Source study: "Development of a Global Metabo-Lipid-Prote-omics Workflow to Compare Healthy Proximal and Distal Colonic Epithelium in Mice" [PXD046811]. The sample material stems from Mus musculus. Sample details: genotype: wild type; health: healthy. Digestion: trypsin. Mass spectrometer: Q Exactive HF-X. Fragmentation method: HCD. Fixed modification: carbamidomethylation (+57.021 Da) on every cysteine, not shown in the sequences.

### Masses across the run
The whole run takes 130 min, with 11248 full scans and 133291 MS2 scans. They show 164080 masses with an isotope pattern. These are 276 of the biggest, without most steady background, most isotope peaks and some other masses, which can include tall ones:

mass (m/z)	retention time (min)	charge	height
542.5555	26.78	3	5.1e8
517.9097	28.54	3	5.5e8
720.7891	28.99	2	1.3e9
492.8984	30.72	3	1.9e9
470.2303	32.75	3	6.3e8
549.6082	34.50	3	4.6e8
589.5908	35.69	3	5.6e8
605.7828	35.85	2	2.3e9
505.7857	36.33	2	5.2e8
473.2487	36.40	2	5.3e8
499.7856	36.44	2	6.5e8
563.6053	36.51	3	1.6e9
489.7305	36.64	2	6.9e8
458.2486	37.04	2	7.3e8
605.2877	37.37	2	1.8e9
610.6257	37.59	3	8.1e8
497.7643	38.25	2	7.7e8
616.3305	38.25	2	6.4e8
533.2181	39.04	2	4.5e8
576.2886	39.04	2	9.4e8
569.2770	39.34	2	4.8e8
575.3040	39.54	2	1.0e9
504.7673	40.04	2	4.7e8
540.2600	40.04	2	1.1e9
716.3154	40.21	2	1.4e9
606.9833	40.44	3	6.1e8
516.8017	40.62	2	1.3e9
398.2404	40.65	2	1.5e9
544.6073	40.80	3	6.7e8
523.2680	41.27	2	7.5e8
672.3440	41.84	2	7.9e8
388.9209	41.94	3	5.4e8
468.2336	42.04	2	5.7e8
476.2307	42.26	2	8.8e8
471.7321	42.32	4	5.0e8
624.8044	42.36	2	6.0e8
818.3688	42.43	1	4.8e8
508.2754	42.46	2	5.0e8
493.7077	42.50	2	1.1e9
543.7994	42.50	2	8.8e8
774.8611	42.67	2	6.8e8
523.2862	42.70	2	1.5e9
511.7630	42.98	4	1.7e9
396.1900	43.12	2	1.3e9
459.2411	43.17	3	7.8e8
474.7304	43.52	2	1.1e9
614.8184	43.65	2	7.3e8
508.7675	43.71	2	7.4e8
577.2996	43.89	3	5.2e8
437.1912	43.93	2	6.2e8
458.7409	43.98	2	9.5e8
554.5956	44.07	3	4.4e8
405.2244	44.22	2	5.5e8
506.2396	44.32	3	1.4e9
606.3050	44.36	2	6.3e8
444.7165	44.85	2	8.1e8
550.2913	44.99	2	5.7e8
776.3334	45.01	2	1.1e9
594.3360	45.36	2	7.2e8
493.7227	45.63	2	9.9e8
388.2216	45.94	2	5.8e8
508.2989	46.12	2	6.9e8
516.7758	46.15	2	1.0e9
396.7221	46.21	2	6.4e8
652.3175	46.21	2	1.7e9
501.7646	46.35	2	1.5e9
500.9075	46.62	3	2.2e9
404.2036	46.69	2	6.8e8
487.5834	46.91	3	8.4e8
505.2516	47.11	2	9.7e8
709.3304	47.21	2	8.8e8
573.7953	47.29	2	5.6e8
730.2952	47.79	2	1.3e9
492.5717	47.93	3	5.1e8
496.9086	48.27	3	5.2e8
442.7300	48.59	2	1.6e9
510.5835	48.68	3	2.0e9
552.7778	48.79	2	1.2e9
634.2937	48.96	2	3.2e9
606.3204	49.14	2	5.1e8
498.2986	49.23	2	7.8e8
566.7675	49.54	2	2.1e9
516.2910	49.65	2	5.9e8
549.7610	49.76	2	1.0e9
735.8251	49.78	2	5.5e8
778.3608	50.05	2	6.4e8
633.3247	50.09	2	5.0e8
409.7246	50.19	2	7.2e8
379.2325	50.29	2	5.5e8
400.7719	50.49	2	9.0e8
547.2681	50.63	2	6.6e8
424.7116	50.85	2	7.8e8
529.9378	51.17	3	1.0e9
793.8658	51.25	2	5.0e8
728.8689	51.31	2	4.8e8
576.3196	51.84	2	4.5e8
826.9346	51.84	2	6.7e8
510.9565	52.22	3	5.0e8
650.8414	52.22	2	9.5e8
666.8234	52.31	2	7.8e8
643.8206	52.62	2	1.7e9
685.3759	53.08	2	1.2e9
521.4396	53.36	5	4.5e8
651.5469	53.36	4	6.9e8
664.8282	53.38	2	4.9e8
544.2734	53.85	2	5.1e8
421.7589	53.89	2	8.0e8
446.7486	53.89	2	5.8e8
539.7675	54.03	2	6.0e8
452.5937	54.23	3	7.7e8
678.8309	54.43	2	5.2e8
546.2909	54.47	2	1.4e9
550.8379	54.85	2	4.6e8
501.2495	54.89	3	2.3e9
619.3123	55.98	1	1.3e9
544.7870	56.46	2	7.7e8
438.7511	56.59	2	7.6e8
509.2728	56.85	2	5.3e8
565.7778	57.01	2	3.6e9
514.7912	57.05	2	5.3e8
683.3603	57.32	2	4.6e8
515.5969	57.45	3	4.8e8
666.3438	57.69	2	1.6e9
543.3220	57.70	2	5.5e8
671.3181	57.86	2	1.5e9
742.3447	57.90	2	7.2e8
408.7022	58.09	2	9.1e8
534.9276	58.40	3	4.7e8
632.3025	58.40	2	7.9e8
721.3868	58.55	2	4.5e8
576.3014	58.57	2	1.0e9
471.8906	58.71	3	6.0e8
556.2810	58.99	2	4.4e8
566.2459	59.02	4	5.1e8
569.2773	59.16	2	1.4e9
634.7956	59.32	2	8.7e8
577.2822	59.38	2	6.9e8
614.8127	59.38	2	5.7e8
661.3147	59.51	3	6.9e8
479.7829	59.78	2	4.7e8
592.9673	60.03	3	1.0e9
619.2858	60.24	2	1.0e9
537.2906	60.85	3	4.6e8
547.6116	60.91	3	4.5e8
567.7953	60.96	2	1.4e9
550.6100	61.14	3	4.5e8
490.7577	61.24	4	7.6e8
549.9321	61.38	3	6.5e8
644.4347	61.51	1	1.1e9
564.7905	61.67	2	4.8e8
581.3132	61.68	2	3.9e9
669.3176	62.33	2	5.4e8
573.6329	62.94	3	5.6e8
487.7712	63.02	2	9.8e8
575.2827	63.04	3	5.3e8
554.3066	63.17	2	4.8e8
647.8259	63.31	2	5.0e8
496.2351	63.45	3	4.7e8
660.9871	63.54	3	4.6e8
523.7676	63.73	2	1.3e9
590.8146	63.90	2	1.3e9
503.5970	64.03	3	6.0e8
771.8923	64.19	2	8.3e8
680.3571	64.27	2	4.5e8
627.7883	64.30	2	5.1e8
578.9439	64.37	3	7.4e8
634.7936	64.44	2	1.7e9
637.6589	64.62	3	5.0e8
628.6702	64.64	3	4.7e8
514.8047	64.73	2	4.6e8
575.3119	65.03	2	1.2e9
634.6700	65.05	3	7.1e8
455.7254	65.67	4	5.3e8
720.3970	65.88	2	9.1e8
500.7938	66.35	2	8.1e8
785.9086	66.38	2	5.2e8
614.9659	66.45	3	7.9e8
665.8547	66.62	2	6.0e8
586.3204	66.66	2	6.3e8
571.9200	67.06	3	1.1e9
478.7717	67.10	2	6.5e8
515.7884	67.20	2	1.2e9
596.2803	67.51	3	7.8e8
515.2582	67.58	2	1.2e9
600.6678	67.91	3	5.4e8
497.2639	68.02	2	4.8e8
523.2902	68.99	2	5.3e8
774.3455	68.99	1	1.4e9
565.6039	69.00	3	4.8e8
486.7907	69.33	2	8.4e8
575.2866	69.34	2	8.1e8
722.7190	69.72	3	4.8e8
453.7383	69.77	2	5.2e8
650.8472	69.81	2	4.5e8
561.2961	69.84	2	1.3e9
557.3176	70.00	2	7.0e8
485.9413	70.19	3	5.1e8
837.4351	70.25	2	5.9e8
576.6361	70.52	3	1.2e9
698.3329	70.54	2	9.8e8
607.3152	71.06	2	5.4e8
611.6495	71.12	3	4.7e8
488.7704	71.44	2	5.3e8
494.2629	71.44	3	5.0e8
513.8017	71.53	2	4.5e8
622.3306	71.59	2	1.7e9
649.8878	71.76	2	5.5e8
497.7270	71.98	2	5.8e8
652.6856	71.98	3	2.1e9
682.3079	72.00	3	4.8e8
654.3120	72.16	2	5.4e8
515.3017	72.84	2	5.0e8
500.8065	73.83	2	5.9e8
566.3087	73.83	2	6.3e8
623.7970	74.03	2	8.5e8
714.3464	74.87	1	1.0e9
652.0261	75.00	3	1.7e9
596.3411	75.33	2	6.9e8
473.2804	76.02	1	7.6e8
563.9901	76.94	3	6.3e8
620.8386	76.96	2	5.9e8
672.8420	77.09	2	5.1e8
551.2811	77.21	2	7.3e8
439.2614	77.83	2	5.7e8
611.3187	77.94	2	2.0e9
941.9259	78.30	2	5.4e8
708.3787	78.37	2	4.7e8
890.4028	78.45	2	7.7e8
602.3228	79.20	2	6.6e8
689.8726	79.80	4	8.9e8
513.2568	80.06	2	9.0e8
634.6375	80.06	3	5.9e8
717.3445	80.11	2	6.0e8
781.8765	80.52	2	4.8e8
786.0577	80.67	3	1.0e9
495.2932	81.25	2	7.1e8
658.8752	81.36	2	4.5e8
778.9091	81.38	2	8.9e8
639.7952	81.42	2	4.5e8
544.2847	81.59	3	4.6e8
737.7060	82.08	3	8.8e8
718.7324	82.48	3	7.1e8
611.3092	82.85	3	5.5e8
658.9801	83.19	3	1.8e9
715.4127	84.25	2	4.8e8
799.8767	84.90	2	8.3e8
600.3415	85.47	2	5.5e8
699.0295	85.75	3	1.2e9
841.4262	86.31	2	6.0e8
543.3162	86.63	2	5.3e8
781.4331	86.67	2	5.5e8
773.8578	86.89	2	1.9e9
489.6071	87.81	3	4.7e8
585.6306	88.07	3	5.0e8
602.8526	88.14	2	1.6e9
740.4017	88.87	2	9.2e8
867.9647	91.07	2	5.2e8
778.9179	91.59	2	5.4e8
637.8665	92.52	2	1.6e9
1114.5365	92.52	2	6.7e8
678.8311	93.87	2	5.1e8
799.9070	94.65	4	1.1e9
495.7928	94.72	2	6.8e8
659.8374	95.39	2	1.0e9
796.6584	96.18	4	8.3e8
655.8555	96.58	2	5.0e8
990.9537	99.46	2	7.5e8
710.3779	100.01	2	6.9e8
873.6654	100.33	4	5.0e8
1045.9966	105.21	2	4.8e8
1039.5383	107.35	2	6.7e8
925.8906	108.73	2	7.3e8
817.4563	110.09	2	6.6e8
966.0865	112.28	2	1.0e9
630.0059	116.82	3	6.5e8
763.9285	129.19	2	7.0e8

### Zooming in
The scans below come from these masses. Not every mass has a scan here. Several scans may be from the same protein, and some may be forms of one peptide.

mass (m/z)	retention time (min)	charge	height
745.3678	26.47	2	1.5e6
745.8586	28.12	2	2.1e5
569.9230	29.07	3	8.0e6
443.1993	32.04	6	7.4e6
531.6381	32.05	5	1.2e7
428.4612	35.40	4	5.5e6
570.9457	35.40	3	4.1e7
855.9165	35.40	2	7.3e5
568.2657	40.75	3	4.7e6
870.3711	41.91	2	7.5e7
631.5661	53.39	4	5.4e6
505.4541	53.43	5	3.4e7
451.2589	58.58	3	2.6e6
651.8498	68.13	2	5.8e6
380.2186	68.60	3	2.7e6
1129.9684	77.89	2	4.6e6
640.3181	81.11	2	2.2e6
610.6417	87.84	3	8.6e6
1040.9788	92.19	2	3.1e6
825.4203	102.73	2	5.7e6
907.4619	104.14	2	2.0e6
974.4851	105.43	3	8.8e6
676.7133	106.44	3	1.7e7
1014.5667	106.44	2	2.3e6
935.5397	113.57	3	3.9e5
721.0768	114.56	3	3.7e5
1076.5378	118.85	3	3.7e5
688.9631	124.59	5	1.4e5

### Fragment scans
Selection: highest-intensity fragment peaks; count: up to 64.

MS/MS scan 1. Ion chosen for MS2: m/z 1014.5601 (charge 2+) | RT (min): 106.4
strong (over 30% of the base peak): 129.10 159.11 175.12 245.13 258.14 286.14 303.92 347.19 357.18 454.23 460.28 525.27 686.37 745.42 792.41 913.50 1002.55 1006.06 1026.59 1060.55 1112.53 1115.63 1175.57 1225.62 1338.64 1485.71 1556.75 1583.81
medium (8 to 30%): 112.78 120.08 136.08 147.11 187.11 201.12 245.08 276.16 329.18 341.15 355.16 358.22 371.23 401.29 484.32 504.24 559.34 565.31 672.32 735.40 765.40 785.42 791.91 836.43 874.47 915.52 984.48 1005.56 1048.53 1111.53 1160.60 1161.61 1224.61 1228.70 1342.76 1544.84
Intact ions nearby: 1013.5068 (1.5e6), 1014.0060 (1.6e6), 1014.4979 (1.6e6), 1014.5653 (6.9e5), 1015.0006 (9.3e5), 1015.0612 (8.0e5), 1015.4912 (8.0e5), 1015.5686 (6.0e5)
Assignment: KLELSDNIISGGLEVLAEK
Match probability: 0.90
Other possibilities: n/a
From: Acidic leucine-rich nuclear phosphoprotein 32 family member E (Anp32e, P97822)
Peak assignments: y1-H2O 129.10 | y1 147.11 | y2-H2O 258.14 | y2 276.16 | y3-H2O 329.18 | y3 347.19 | int. GGLE 357.18 | b3 371.23 | y4 460.28 | b4 484.32 | y5 559.34 | b6 686.37 | b14^2 735.40 | b8 913.50 | y9 915.52 | y10 1002.55 | parent-H2O^2 1005.56 | parent-NH3^2 1006.06 | b9 1026.59 | y11 1115.63 | y13 1342.76 | y15 1544.84
Another precursor seems to contribute: EDLSPFIIQM[Oxidation]AAEYVQR [z=2] - y1 175.12 | b2 245.08 | y4 565.31 | y6 765.40 | y7 836.43 | y10 1224.61

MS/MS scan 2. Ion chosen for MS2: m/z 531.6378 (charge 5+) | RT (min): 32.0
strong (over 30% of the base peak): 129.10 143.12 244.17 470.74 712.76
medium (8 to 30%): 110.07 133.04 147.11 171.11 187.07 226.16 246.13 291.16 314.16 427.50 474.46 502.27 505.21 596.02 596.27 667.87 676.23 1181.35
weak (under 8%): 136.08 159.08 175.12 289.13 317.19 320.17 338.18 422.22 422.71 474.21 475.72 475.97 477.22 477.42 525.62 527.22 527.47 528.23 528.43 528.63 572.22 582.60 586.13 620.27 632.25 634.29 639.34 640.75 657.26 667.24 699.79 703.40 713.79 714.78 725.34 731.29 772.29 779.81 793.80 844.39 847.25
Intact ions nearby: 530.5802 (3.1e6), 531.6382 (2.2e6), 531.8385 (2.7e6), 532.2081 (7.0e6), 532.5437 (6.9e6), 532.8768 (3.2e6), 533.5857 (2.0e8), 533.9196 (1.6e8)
Assignment: CLHNTEGPHCGYCKPGFHGQAAR
Match probability: 0.90
Other possibilities: n/a
From: Laminin subunit beta-2 (Lamb2, Q61292)
Peak assignments: immonium H 110.07 | a1 133.04 | immonium Y 136.08 | y1 175.12 | a2 246.13 | y9^3 314.16 | y3 317.19 | y6^2 320.17 | y8^2 422.22 | y9^2 470.74 | y5 502.27 | parent-NH3^5 528.23 | parent-NH3^5 13C 528.43 | parent-NH3^5 13C2 528.63 | y15^3 582.60 | b11^2 632.25 | b12^2 713.79 | b13^2 793.80

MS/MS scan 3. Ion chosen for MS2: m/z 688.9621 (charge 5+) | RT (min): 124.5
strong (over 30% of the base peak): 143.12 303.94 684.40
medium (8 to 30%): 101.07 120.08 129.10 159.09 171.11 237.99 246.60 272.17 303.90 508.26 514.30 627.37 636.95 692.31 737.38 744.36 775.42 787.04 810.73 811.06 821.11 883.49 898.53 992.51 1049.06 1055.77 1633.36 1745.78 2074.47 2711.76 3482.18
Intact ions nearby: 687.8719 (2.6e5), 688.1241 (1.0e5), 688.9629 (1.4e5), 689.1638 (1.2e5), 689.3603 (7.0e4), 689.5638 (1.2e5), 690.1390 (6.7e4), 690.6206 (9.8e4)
Assignment: NIIHSATPMGDEMAHHLYVLQALTLGLLEPR
Match probability: 0.90
Other possibilities: n/a
From: Engulfment and cell motility protein 3 (Elmo3, Q8BYZ7)
Peak assignments: immonium Q 101.07 | y2 272.17 | y4 514.30 | y5 627.37 | y6 684.40 | b7 737.38 | b20^3 744.36 | b21^3 787.04 | b22^3 810.73 | b22^3 13C 811.06 | y8 898.53

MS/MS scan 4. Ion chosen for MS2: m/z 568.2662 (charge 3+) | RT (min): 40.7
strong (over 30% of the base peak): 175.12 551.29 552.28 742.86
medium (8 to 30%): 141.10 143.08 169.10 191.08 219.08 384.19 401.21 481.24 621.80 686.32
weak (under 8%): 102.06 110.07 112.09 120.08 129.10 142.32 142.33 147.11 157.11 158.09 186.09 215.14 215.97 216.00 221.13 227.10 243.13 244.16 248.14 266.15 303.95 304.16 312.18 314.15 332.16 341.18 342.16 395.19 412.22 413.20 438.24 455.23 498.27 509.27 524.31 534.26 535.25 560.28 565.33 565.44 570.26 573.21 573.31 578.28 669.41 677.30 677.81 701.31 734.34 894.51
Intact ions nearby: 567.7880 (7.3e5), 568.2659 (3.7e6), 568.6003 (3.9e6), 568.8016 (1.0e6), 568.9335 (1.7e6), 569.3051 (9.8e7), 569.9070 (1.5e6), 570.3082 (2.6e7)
Assignment: SMLESSNRLDEEHR
Match probability: 0.99
Other possibilities: n/a
From: a variant or close relative of Dystrobrevin alpha (Dtna, Q9D2N4)
Peak assignments: immonium E 102.06 | immonium H 110.07 | immonium R-NH3 112.09 | y1-H2O 157.11 | y1-NH3 158.09 | y1 175.12 | a2 191.08 | int. LE-CO 215.14 | b2 219.08 | int. LE 243.13 | y2 312.18 | b3 332.16 | y4 570.26 | y9^2 578.28 | y10^2 621.80 | y11^2 686.32 | y12-NH3^2 734.34 | y12^2 742.86

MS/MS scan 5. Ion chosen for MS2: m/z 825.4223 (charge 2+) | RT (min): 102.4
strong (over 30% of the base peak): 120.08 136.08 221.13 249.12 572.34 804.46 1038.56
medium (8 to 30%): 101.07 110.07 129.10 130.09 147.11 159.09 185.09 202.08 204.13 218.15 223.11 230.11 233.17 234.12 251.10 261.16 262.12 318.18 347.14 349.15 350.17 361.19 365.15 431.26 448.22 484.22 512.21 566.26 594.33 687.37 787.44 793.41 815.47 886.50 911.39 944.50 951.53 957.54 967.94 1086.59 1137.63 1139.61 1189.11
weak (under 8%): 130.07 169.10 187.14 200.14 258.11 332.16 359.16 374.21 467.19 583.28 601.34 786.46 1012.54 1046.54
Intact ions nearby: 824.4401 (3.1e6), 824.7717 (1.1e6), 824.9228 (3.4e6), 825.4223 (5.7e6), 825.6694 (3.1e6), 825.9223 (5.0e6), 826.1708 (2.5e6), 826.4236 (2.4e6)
Assignment: YSNFVSFPLYLNGK picked at isotope +1
Match probability: 0.90
Other possibilities: n/a
From: Heat shock protein 75 kDa, mitochondrial (Trap1, Q9CQN1)
Peak assignments: immonium F 120.08 | y1-H2O 129.10 | y1-NH3 130.09 | immonium Y 136.08 | y1 147.11 | int. SN 202.08 | y2 204.13 | a2 223.11 | int. NF-CO 234.12 | b2 251.10 | int. NF 262.12 | y3 318.18 | int. SFP 332.16 | b3-H2O 347.14 | int. SNF 349.15 | int. NFV 361.19 | b3 365.15 | int. PLY 374.21 | y4 431.26 | int. SNFV 448.22 | a4 484.22 | b4 512.21 | y5 594.33 | int. PLYLN 601.34 | y7-NH3 787.44 | y7 804.46 | y8 951.53 | y9 1038.56 | y10 1137.63
Another precursor seems to contribute: TFTTQETITNAETAKEWFLEAAKDPSAVAK [z=4] - y2 218.15 | b2 249.12 | b3 350.17 | y6 572.34 | y7 687.37 | y8 815.47 | y9 886.50 | y10 957.54 | y11 1086.59

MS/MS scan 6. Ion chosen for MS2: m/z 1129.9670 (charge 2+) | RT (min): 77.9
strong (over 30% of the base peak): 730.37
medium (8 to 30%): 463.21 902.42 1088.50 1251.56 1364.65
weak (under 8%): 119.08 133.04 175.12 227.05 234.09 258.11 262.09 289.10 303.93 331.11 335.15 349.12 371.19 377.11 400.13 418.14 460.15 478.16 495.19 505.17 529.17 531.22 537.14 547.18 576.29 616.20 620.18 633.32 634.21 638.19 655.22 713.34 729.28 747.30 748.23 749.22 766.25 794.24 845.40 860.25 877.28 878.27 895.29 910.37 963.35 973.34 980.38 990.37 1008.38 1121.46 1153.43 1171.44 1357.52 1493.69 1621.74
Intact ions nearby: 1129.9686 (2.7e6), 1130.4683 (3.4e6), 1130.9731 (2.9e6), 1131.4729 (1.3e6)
Assignment: TCSECQELYWGDPGLQCR
Match probability: 0.99
Other possibilities: n/a
From: Laminin subunit beta-2 (Lamb2, Q61292)
Peak assignments: immonium C(cam) 133.04 | y1 175.12 | a2 234.09 | int. QE 258.11 | b2 262.09 | int. CQ 289.10 | b3-H2O 331.11 | y2 335.15 | b3 349.12 | int. QEL 371.19 | int. CSE 377.11 | int. ECQ-H2O 400.13 | int. ECQ 418.14 | b4-H2O 460.15 | y3 463.21 | b4 478.16 | int. SECQ 505.17 | int. CQEL 531.22 | int. CSEC 537.14 | int. ECQE 547.18 | y4 576.29 | b5-H2O 620.18 | y5 633.32 | b5 638.19 | y6-NH3 713.34 | y6 730.37 | b6-H2O 748.23 | b6-NH3 749.22 | b6 766.25 | y7 845.40 | b7-H2O 877.28 | b7-NH3 878.27 | b7 895.29 | y8 902.42 | a8 980.38 | b8-H2O 990.37 | b8 1008.38 | y9 1088.50 | parent-NH3^2 1121.46 | b9-H2O 1153.43 | b9 1171.44 | y10 1251.56 | b10 1357.52 | y11 1364.65 | y12 1493.69 | y13 1621.74

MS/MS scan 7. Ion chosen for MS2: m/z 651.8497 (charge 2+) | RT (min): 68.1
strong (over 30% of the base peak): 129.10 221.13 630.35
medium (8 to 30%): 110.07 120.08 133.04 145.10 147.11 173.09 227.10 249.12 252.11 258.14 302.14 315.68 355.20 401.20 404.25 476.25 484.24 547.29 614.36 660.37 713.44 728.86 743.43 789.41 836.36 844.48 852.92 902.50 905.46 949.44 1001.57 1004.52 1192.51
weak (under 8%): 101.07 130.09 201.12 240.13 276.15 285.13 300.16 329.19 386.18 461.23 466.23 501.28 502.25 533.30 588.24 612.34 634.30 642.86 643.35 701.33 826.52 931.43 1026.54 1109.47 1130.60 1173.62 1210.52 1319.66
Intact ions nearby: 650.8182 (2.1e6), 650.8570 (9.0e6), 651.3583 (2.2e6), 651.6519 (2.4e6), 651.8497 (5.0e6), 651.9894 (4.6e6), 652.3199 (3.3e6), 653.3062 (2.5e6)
Assignment: TAEVLELAGNASK
Match probability: 0.99
Other possibilities: n/a
From: Histone H2A.Z (H2az1, P0C0S6) (or a close relative)
Peak assignments: y1-H2O 129.10 | y1-NH3 130.09 | a2 145.10 | y1 147.11 | b2 173.09 | int. AEV 300.16 | b3 302.14 | b4 401.20 | y5 476.25 | y10^2 501.28 | y6 547.29 | y7 660.37 | y8 789.41 | y9 902.50 | y10 1001.57 | y11 1130.60

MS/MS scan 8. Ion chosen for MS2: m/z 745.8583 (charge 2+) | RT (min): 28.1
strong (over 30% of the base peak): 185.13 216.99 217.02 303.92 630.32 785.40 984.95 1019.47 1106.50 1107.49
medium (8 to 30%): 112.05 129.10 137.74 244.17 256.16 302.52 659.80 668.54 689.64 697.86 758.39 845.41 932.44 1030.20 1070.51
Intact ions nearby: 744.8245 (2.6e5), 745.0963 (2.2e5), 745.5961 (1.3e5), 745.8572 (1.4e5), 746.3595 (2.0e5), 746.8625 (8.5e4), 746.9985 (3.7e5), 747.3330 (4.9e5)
Assignment: LAAESSSSQPTQ[Deamidated]QR
Match probability: 0.55
Other possibilities: LAAESSSSQPTQQ[Deamidated]R [0.40]
The peaks do not settle the modification site.
From: Dystrobrevin alpha (Dtna, Q9D2N4)
Peak assignments for the first candidate: b2 185.13 | b3 256.16 | y5 630.32 | y6 758.39 | y7 845.41 | y8 932.44 | y9 1019.47 | y10 1106.50

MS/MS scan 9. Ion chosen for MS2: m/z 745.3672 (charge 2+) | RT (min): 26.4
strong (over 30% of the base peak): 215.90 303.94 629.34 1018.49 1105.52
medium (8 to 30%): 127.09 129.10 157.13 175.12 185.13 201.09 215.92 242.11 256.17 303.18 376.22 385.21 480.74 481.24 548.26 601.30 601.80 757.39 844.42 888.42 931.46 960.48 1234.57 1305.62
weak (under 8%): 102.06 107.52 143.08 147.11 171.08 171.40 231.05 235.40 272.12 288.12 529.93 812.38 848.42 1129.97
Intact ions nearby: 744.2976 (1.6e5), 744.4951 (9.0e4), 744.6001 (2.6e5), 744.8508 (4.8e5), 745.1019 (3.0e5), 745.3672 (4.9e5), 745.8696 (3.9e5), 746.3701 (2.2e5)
Assignment: LAAESSSSQPTQQR
Match probability: 0.99
Other possibilities: n/a
From: Dystrobrevin alpha (Dtna, Q9D2N4)
Peak assignments: immonium E 102.06 | int. AA 143.08 | a2 157.13 | y1 175.12 | b2 185.13 | int. AE 201.09 | b3 256.17 | int. AAE 272.12 | int. AES 288.12 | y2 303.18 | b4 385.21 | y5 629.34 | y6 757.39 | y7 844.42 | y8 931.46 | y9 1018.49 | y10 1105.52 | y11 1234.57 | y12 1305.62

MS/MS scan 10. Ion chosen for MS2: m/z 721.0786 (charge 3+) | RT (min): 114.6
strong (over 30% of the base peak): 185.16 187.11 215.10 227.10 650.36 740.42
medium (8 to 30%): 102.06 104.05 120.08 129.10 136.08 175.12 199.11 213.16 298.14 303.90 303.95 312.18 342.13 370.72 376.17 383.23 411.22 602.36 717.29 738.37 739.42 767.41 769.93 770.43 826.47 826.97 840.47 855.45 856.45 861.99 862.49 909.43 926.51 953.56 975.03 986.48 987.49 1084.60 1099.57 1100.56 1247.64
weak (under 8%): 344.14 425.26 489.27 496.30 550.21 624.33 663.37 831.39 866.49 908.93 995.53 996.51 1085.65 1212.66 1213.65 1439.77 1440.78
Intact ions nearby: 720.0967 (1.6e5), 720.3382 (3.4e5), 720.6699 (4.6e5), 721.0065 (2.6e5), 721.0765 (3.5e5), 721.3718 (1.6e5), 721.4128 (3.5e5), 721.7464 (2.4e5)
Assignment: VIPEAIVNLQMLTHLNLSR
Match probability: 0.99
Other possibilities: n/a
From: Leucine-rich repeat and calponin homology domain-containing protein 1 (Lrch1, P62046)
Peak assignments: immonium E 102.06 | immonium M 104.05 | y1 175.12 | a2 185.16 | b2 213.16 | int. PEA 298.14 | int. IPEA 411.22 | y4 489.27 | y5 602.36 | int. PEAIVN 624.33 | y17^3 650.36 | y11^2 663.37 | y6 739.42 | y13^2 769.93 | y13^2 13C 770.43 | y14^2 826.47 | y14^2 13C 826.97 | y7 840.47 | y15^2 861.99 | y15^2 13C 862.49 | y16^2 926.51 | y8 953.56 | y17^2 975.03 | y9 1084.60 | y10 1212.66 | y12 1439.77 | y12 13C 1440.78
Another precursor seems to contribute: DVEPEDPMFLMDPFAIHR [z=3] - b2 215.10 | y2 312.18 | b3 344.14 | y3 425.26 | y4 496.30 | y6 740.42 | y7 855.45 | y9 1099.57

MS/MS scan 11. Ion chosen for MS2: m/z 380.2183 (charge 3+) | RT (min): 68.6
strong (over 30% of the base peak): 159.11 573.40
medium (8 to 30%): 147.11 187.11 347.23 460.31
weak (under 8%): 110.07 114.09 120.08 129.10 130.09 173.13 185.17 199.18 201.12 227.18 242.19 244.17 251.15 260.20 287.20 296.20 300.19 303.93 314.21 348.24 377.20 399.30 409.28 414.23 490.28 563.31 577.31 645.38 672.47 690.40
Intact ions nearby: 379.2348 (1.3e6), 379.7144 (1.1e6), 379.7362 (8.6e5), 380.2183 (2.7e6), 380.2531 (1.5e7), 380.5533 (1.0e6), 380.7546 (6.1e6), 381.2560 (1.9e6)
Assignment: TPLHLSIMAR
Match probability: 0.90
Other possibilities: n/a
From: Rabankyrin-5 (Ankfy1, Q810B6)
Peak assignments: immonium H 110.07 | y3 377.20 | y7^2 414.23 | y4 490.28 | y5 577.31 | y6 690.40

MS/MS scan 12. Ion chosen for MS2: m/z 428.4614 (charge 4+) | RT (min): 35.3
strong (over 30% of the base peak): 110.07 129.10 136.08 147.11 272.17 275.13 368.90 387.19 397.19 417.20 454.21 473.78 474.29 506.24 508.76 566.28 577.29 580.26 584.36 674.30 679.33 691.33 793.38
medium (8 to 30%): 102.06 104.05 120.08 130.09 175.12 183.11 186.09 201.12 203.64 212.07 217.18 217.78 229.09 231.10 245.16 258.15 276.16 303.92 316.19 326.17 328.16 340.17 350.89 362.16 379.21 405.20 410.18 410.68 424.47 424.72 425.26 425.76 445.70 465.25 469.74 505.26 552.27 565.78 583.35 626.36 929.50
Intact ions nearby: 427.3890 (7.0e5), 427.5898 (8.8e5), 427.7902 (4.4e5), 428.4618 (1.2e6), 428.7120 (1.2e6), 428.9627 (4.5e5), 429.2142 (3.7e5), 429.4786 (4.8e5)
Assignment: HHAAYVNNLNATEEK
Match probability: 0.99
Other possibilities: n/a
From: Superoxide dismutase [Mn], mitochondrial (Sod2, P09671)
Peak assignments: immonium E 102.06 | immonium H 110.07 | y1-H2O 129.10 | y1-NH3 130.09 | immonium Y 136.08 | y1 147.11 | int. NA 186.09 | int. NN 229.09 | int. TE 231.10 | y2-H2O 258.15 | b2 275.13 | y2 276.16 | b6^2 340.17 | y3-H2O 387.19 | b7^2 397.19 | y3 405.20 | b4 417.20 | b8-NH3^2 445.70 | b8^2 454.21 | y4 506.24 | a5 552.27 | y5 577.29 | b5 580.26 | y6-NH3 674.30 | b6 679.33 | y6 691.33 | b7 793.38

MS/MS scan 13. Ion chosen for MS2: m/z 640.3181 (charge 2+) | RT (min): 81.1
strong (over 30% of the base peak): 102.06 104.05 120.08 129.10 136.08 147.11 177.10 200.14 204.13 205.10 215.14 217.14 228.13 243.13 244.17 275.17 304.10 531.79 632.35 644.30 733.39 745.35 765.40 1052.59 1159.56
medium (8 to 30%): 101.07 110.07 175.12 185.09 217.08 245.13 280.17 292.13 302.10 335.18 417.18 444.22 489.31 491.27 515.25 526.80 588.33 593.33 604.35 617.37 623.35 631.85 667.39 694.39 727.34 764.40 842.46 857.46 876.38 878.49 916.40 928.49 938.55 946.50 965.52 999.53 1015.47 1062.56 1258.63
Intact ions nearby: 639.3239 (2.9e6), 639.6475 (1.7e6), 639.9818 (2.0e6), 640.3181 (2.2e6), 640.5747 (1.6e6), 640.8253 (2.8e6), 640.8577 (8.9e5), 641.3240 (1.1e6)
Assignment: GFENVELGVMGK
Match probability: 0.90
Other possibilities: n/a
From: Protein FAM177A1 (Fam177a1, Q8BR63)
Peak assignments: immonium E 102.06 | immonium M 104.05 | immonium F 120.08 | y1-H2O 129.10 | y1 147.11 | a2 177.10 | y2 204.13 | b2 205.10 | y3 335.18 | y5 491.27 | y6 604.35 | y7 733.39 | y9-H2O 928.49 | y9 946.50
Another precursor seems to contribute: IEGDMIVCAAYAHELPK [z=3] - b2 243.13 | y2 244.17 | y6 694.39 | y7 857.46 | y9 999.53 | y10 1159.56 | y11 1258.63

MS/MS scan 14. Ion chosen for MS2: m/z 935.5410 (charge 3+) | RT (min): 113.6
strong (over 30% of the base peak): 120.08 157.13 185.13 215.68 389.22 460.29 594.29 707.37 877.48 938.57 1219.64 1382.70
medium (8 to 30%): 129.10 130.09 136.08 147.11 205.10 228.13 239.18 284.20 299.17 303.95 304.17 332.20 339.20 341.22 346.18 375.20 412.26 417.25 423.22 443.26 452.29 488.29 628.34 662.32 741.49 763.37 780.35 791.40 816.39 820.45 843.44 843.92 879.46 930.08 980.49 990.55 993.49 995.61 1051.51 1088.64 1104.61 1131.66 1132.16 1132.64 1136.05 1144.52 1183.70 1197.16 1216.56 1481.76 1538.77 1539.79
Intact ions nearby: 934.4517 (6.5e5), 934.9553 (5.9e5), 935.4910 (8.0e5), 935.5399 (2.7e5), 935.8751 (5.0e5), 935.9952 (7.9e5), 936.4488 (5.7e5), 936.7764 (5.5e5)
Assignment: IAVQMSDAIPQLIQLDQAKPLATVLK
Match probability: 0.90
Other possibilities: n/a
From: Engulfment and cell motility protein 3 (Elmo3, Q8BYZ7)
Peak assignments: y1-H2O 129.10 | y1-NH3 130.09 | y1 147.11 | a2 157.13 | b2 185.13 | b3 284.20 | int. AVQ 299.17 | int. IPQ 339.20 | b4 412.26 | int. IPQL 452.29 | y7 741.49 | b8 816.39 | y17^2 938.57 | y21^2 1131.66 | y21^2 13C 1132.16 | y11 1183.70
Another precursor seems to contribute: ALFGVYDNIGILGNFEK [z=2] - b3 332.20 | b4 389.22 | y3 423.22 | b5 488.29 | y5 594.29 | y6 707.37 | y8 877.48 | y11 1219.64 | y12 1382.70 | y13 1481.76

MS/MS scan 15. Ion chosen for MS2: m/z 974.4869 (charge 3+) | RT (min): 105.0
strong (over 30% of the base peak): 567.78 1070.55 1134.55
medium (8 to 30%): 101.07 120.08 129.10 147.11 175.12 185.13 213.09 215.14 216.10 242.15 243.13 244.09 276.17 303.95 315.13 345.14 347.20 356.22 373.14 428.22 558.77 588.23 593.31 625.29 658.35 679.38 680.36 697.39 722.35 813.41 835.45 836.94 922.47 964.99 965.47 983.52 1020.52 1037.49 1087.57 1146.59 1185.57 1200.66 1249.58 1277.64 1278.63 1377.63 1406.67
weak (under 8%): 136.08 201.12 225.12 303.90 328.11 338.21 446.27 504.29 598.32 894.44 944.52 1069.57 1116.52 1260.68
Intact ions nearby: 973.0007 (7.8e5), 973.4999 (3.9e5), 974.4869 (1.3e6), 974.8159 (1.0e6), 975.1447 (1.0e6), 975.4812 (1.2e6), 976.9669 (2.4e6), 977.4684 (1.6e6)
Assignment: ELIQNVKDFLSQEGADPDSIEM[Oxidation]VATR
Match probability: 0.90
Other possibilities: n/a
From: Laminin subunit beta-2 (Lamb2, Q61292)
Peak assignments: immonium Q 101.07 | immonium F 120.08 | y1 175.12 | int. LS 201.12 | int. DP 213.09 | a2 215.14 | int. SQ 216.10 | b2-H2O 225.12 | int. IQ 242.15 | b2 243.13 | int. GAD 244.09 | y2 276.17 | int. QEG 315.13 | int. DPD 328.11 | b3-H2O 338.21 | int. SQE 345.14 | y3 347.20 | b3 356.22 | int. EGAD 373.14 | y4 446.27 | y10-H2O^2 558.77 | y10^2 567.78 | y5 593.31 | b5 598.32 | y11^2 625.29 | y6-CH4SO 658.35 | b6-H2O 679.38 | b6-NH3 680.36 | b6 697.39 | y6 722.35 | y7 835.45 | b15^2 836.94 | b16^2 894.44 | y8 922.47 | y9 1037.49 | b9-H2O 1069.57 | b9-NH3 1070.55 | b9 1087.57 | y10-H2O 1116.52 | y10 1134.55 | b10 1200.66 | y11 1249.58 | y13 1377.63
Another precursor seems to contribute: IAQDLEMYGINYFEIK [z=2] - y1 147.11 | b2 185.13 | b4 428.22 | y6 813.41 | y8 983.52 | y11 1406.67

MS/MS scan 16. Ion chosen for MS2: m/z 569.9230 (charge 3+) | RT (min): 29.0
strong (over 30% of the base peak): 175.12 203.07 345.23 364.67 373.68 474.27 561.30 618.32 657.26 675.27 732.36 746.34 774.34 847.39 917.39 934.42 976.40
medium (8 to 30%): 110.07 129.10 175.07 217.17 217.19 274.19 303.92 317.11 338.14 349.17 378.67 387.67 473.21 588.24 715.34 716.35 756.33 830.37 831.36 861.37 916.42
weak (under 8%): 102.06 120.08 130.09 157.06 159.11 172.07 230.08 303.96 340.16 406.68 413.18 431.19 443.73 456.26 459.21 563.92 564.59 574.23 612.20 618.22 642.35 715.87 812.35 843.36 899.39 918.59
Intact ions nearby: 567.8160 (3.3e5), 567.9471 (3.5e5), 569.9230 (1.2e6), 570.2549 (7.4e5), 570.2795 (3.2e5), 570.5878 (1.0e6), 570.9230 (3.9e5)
Assignment: DSGRGDSVSDNGSEAVR
Match probability: 0.99
Other possibilities: n/a
From: Programmed cell death protein 4 (Pdcd4, Q61823)
Peak assignments: immonium E 102.06 | int. NG 172.07 | a2 175.07 | y1 175.12 | b2 203.07 | int. DN 230.08 | y2 274.19 | int. SDN 317.11 | b7^2 338.14 | y3 345.23 | b8-H2O^2 378.67 | b8^2 387.67 | b9^2 431.19 | y4-H2O 456.26 | y9-NH3^2 459.21 | b5 473.21 | y4 474.27 | y5 561.30 | parent-H2O^3 563.92 | b12^2 574.23 | b6 588.24 | y6 618.32 | b7-H2O 657.26 | b7 675.27 | y7-NH3 715.34 | y7 732.36 | b8-H2O 756.33 | b8 774.34 | y8-NH3 830.37 | b9-H2O 843.36 | y8 847.39 | b9 861.37 | y9-NH3 917.39 | y9 934.42 | b10 976.40

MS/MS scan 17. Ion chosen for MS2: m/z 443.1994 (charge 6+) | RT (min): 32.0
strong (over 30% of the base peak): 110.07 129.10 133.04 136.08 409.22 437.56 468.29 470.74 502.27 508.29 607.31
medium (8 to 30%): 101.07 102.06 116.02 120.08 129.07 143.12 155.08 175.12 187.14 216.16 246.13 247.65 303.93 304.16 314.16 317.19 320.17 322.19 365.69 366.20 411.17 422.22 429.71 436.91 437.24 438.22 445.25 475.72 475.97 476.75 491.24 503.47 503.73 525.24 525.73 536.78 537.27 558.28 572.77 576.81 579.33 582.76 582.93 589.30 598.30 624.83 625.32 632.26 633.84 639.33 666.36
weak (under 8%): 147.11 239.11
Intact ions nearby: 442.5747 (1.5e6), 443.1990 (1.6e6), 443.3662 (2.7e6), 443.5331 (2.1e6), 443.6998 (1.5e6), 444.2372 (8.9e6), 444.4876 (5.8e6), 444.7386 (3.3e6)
The same neutral mass as scan 2, at another charge and at about the same time. Recurring here: that scan's b11^2, y1, y3, y5, y6^2, y8^2, y9^2 and y9^3.
Assignment: CLHNTEGPHCGYCKPGFHGQAAR
Match probability: 0.90
Other possibilities: n/a
From: Laminin subunit beta-2 (Lamb2, Q61292)
Peak assignments: immonium Q 101.07 | immonium E 102.06 | immonium H 110.07 | immonium F 120.08 | a1 133.04 | immonium Y 136.08 | y1 175.12 | a2 246.13 | y9^3 314.16 | y3 317.19 | y6^2 320.17 | y8^2 422.22 | y4 445.25 | y9^2 470.74 | y5 502.27 | b11^2 632.26 | y6 639.33

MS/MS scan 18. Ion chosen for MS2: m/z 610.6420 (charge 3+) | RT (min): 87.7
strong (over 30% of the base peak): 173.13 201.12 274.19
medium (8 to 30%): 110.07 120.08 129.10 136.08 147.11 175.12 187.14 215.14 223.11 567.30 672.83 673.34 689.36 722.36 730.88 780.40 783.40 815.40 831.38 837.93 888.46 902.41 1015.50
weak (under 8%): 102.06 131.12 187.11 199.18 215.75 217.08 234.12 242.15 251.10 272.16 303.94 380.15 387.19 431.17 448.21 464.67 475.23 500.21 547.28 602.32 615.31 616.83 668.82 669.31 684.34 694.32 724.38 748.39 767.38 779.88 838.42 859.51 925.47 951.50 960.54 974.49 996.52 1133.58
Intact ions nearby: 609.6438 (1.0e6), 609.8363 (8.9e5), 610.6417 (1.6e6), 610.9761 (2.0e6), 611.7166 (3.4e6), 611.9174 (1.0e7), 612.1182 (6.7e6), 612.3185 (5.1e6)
Assignment: SLADVDTILAHTM[Oxidation]GDVR
Match probability: 0.99
Other possibilities: n/a
From: Laminin subunit beta-2 (Lamb2, Q61292)
Peak assignments: immonium H 110.07 | a2 173.13 | y1 175.12 | int. TI-CO 187.14 | b2 201.12 | int. TI 215.14 | int. DT 217.08 | b3 272.16 | y2 274.19 | b4 387.19 | int. DVDT 431.17 | y11^2 615.31 | y12^2 672.83 | y6 694.32 | y13^2 722.36 | y7-CH4SO 767.38 | y14^2 779.88 | y7 831.38 | y8-CH4SO 838.42 | y8 902.41 | y9-CH4SO 951.50 | y9 1015.50

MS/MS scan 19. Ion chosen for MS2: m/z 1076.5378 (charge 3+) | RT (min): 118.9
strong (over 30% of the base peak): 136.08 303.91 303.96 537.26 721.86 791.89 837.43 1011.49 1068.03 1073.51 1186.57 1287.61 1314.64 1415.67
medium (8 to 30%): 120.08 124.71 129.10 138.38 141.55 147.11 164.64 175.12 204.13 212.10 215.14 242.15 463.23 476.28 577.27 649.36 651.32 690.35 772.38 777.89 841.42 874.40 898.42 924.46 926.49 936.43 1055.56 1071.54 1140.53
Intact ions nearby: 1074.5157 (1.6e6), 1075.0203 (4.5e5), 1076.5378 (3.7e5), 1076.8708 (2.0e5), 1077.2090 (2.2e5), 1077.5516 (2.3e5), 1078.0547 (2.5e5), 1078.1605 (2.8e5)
Assignment: RLEQW[Dioxidation]AQELQQTGVLGAFESSFLNMQGK
Match probability: 0.80
Other possibilities: n/a
From: Laminin subunit beta-2 (Lamb2, Q61292), if the peptide is right
Peak assignments: immonium F 120.08 | y1-H2O 129.10 | y1 147.11 | y2 204.13 | int. LQ 242.15 | y4 463.23 | b8^2 537.26 | y5 577.27 | y6 690.35 | b11^2 721.86 | b12^2 772.38 | b13-H2O^2 791.89 | y7 837.43 | b14-H2O^2 841.42 | y8 924.46 | b16-H2O^2 926.49 | y9 1011.49 | b8 1073.51 | y10 1140.53 | b9 1186.57 | y11 1287.61 | b10 1314.64 | y13 1415.67

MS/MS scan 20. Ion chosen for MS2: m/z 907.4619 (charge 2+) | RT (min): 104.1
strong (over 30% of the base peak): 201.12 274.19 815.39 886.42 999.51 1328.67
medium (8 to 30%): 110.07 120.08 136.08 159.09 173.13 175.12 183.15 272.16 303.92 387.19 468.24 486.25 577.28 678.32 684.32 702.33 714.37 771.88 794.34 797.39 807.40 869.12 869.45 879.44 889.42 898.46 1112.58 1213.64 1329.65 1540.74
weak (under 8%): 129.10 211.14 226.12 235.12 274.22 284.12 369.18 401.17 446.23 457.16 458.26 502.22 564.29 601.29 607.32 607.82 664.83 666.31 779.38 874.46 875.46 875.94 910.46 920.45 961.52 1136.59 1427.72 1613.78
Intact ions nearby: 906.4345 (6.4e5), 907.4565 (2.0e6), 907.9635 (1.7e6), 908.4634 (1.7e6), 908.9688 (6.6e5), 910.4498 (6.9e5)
Relative to scan 18, the neutral mass is about 15.99 Da lighter. The peaks in common include that scan's b2, b3, b4, y1 and y2. Moved by the same mass, divided by the ion's charge: that scan's y6 to 678.32, y7 to 815.39, y8 to 886.42, y9 to 999.51, y11^2 to 607.32.
Assignment: SLADVDTILAHTMGDVR
Match probability: 0.99
Other possibilities: n/a
From: Laminin subunit beta-2 (Lamb2, Q61292)
Peak assignments: immonium H 110.07 | a2 173.13 | y1 175.12 | b2 201.12 | b3 272.16 | y2 274.19 | b4-H2O 369.18 | b4 387.19 | int. ADVD 401.17 | y4 446.23 | a5 458.26 | b5-H2O 468.24 | b5 486.25 | y5 577.28 | b6 601.29 | y11^2 607.32 | y11^2 13C 607.82 | y12^2 664.83 | y6 678.32 | b7-H2O 684.32 | b7 702.33 | y13^2 714.37 | y14^2 771.88 | b8-H2O 797.39 | y15^2 807.40 | y7 815.39 | y8 886.42 | parent-H2O^2 898.46 | y9 999.51 | y10 1112.58 | b11 1136.59 | y11 1213.64 | y12 1328.67 | y13 1427.72 | b15 1540.74 | y15 1613.78

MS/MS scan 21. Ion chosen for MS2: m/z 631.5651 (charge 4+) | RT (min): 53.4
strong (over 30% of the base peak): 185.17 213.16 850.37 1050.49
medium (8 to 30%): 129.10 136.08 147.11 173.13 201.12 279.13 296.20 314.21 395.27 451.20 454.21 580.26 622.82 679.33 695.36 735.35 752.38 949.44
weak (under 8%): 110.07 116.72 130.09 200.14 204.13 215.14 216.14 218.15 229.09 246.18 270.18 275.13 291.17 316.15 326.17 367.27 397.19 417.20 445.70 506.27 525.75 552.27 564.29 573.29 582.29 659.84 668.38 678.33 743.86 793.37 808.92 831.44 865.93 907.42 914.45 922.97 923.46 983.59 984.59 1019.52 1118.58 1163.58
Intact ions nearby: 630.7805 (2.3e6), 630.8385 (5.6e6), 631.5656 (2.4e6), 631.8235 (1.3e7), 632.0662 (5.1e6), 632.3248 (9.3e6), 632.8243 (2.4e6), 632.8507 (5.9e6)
Against scan 12, the neutral mass is about 812.41 Da heavier. Recurring here: scan 12's b2, b4, b5, b6, b7, b7^2, b8^2 and y1.
Assignment: HHAAYVNNLNATEEKYHEALAK
Match probability: 0.99
Other possibilities: n/a
From: Superoxide dismutase [Mn], mitochondrial (Sod2, P09671)
Peak assignments: immonium H 110.07 | y1-H2O 129.10 | y1-NH3 130.09 | immonium Y 136.08 | y1 147.11 | y2-H2O 200.14 | y2-NH3 201.12 | y2 218.15 | b2 275.13 | y3-NH3 314.21 | b7^2 397.19 | b4 417.20 | b8-NH3^2 445.70 | b8^2 454.21 | a5 552.27 | b5 580.26 | y11^2 659.84 | y6 668.38 | b6 679.33 | y12^2 695.36 | y13-NH3^2 743.86 | y13^2 752.38 | b7 793.37 | y14^2 808.92 | y7 831.44 | y15^2 865.93 | b8 907.42 | y16-NH3^2 914.45 | y16^2 922.97

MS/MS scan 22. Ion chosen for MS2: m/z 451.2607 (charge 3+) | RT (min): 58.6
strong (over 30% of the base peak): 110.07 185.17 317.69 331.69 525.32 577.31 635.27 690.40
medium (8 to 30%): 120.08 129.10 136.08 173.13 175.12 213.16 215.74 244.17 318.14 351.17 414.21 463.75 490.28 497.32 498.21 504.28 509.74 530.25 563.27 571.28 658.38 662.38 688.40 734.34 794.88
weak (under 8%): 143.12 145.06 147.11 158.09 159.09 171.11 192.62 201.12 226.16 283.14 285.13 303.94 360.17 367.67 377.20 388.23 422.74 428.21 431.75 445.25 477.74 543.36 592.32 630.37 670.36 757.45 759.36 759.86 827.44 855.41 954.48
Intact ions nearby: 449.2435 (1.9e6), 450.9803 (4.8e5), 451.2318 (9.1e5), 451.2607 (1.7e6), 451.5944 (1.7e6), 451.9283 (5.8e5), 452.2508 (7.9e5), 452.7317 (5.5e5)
Against scan 11, this peptide measures about 213.13 Da heavier. Shared peaks include that scan's y3, y4, y5 and y6.
Assignment: GRTPLHLSIMAR
Match probability: 0.99
Other possibilities: n/a
From: Rabankyrin-5 (Ankfy1, Q810B6)
Peak assignments: immonium H 110.07 | b3^2 158.09 | int. LS-CO 173.13 | y1 175.12 | int. LS 201.12 | b6^2 331.69 | y3-NH3 360.17 | y3 377.20 | b7^2 388.23 | b8-H2O^2 422.74 | b8^2 431.75 | parent-H2O^3 445.25 | y4 490.28 | a5 497.32 | b5 525.32 | y5 577.31 | b6 662.38 | y6 690.40 | b7-H2O 757.45

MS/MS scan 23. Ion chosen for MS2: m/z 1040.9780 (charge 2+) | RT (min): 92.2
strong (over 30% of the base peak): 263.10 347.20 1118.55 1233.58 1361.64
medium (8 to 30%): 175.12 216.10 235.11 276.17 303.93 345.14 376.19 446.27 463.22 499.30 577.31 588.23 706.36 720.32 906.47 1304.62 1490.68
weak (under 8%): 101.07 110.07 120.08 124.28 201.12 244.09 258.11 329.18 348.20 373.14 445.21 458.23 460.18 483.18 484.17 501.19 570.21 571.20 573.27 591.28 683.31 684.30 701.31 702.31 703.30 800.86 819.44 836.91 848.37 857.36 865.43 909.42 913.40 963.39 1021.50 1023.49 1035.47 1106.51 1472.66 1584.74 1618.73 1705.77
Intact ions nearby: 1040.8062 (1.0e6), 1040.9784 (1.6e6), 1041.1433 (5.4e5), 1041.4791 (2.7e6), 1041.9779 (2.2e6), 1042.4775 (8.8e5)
Against scan 15, this peptide measures about 840.50 Da lighter. The peaks in common include scan 15's y1, y2, y3 and y4.
Assignment: DFLSQEGADPDSIEMVATR
Match probability: 0.99
Other possibilities: n/a
From: Laminin subunit beta-2 (Lamb2, Q61292)
Peak assignments: immonium Q 101.07 | immonium F 120.08 | y1 175.12 | int. LS 201.12 | int. SQ 216.10 | a2 235.11 | int. GAD 244.09 | int. QE 258.11 | b2 263.10 | y2 276.17 | int. LSQ 329.18 | int. SQE 345.14 | y3 347.20 | int. EGAD 373.14 | b3 376.19 | b4-H2O 445.21 | y4 446.27 | int. LSQE 458.23 | b4 463.22 | b5-H2O 573.27 | y5 577.31 | b5 591.28 | b6-H2O 702.31 | y6 706.36 | b6 720.32 | y15-H2O^2 800.86 | y7 819.44 | b8 848.37 | y8 906.47 | y9 1021.50 | y10 1118.55 | y11 1233.58 | y12 1304.62 | y13 1361.64 | y14-H2O 1472.66 | y14 1490.68 | y15 1618.73 | y16 1705.77

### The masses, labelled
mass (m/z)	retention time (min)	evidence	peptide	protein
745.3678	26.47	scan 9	LAAESSSSQPTQQR	Dtna
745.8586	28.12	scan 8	LAAESSSSQPTQ[Deamidated]QR (site uncertain)	Dtna
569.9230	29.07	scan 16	DSGRGDSVSDNGSEAVR	Pdcd4
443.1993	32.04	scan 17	CLHNTEGPHCGYCKPGFHGQAAR	Lamb2
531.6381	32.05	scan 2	CLHNTEGPHCGYCKPGFHGQAAR	Lamb2
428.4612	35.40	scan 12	HHAAYVNNLNATEEK	Sod2
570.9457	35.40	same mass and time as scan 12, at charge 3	HHAAYVNNLNATEEK	Sod2
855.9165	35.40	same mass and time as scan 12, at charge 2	HHAAYVNNLNATEEK	Sod2
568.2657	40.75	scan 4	SMLESSNRLDEEHR	a variant or close relative of Dtna
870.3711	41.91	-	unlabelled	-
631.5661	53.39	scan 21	HHAAYVNNLNATEEKYHEALAK	Sod2
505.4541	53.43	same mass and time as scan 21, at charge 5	HHAAYVNNLNATEEKYHEALAK	Sod2
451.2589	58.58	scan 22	GRTPLHLSIMAR	Ankfy1
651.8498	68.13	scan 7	TAEVLELAGNASK	H2az1 (or a close relative)
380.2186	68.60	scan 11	TPLHLSIMAR	Ankfy1
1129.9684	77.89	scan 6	TCSECQELYWGDPGLQCR	Lamb2
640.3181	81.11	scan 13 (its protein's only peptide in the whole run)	GFENVELGVMGK	Fam177a1 (rests on one peptide)
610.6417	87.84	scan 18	SLADVDTILAHTM[Oxidation]GDVR	Lamb2
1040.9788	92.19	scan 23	DFLSQEGADPDSIEMVATR	Lamb2
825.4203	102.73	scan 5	YSNFVSFPLYLNGK picked at isotope +1	Trap1
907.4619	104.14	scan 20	SLADVDTILAHTMGDVR	Lamb2
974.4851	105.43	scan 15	ELIQNVKDFLSQEGADPDSIEM[Oxidation]VATR	Lamb2
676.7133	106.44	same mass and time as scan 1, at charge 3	KLELSDNIISGGLEVLAEK	Anp32e
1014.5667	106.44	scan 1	KLELSDNIISGGLEVLAEK	Anp32e
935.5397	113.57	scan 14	IAVQMSDAIPQLIQLDQAKPLATVLK	Elmo3
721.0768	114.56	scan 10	VIPEAIVNLQMLTHLNLSR	Lrch1
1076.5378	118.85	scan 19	RLEQW[Dioxidation]AQELQQTGVLGAFESSFLNMQGK (uncertain)	Lamb2, if the peptide is right
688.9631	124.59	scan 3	NIIHSATPMGDEMAHHLYVLQALTLGLLEPR	Elmo3

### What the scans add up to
- Scans 2, 6, 15, 17, 18, 20 and 23: 5 peptides of Laminin subunit beta-2 (Lamb2, Q61292). These scans cover residues 1011-1033, 1125-1142, 1515-1540 and 1566-1582 of its 1799 residues. Scan 19 may belong here too.
- Scans 3 and 14: 2 peptides of Engulfment and cell motility protein 3 (Elmo3, Q8BYZ7). These scans cover residues 10-35 and 266-296 of its 720 residues.
- Scans 4, 8 and 9: 2 peptides of Dystrobrevin alpha (Dtna, Q9D2N4) or of its close relatives.
- Scans 11 and 22: 2 peptides of Rabankyrin-5 (Ankfy1, Q810B6). These scans cover residues 367-378 of its 1169 residues.
- Scans 12 and 21: 2 peptides of Superoxide dismutase [Mn], mitochondrial (Sod2, P09671). These scans cover residues 54-75 of its 222 residues.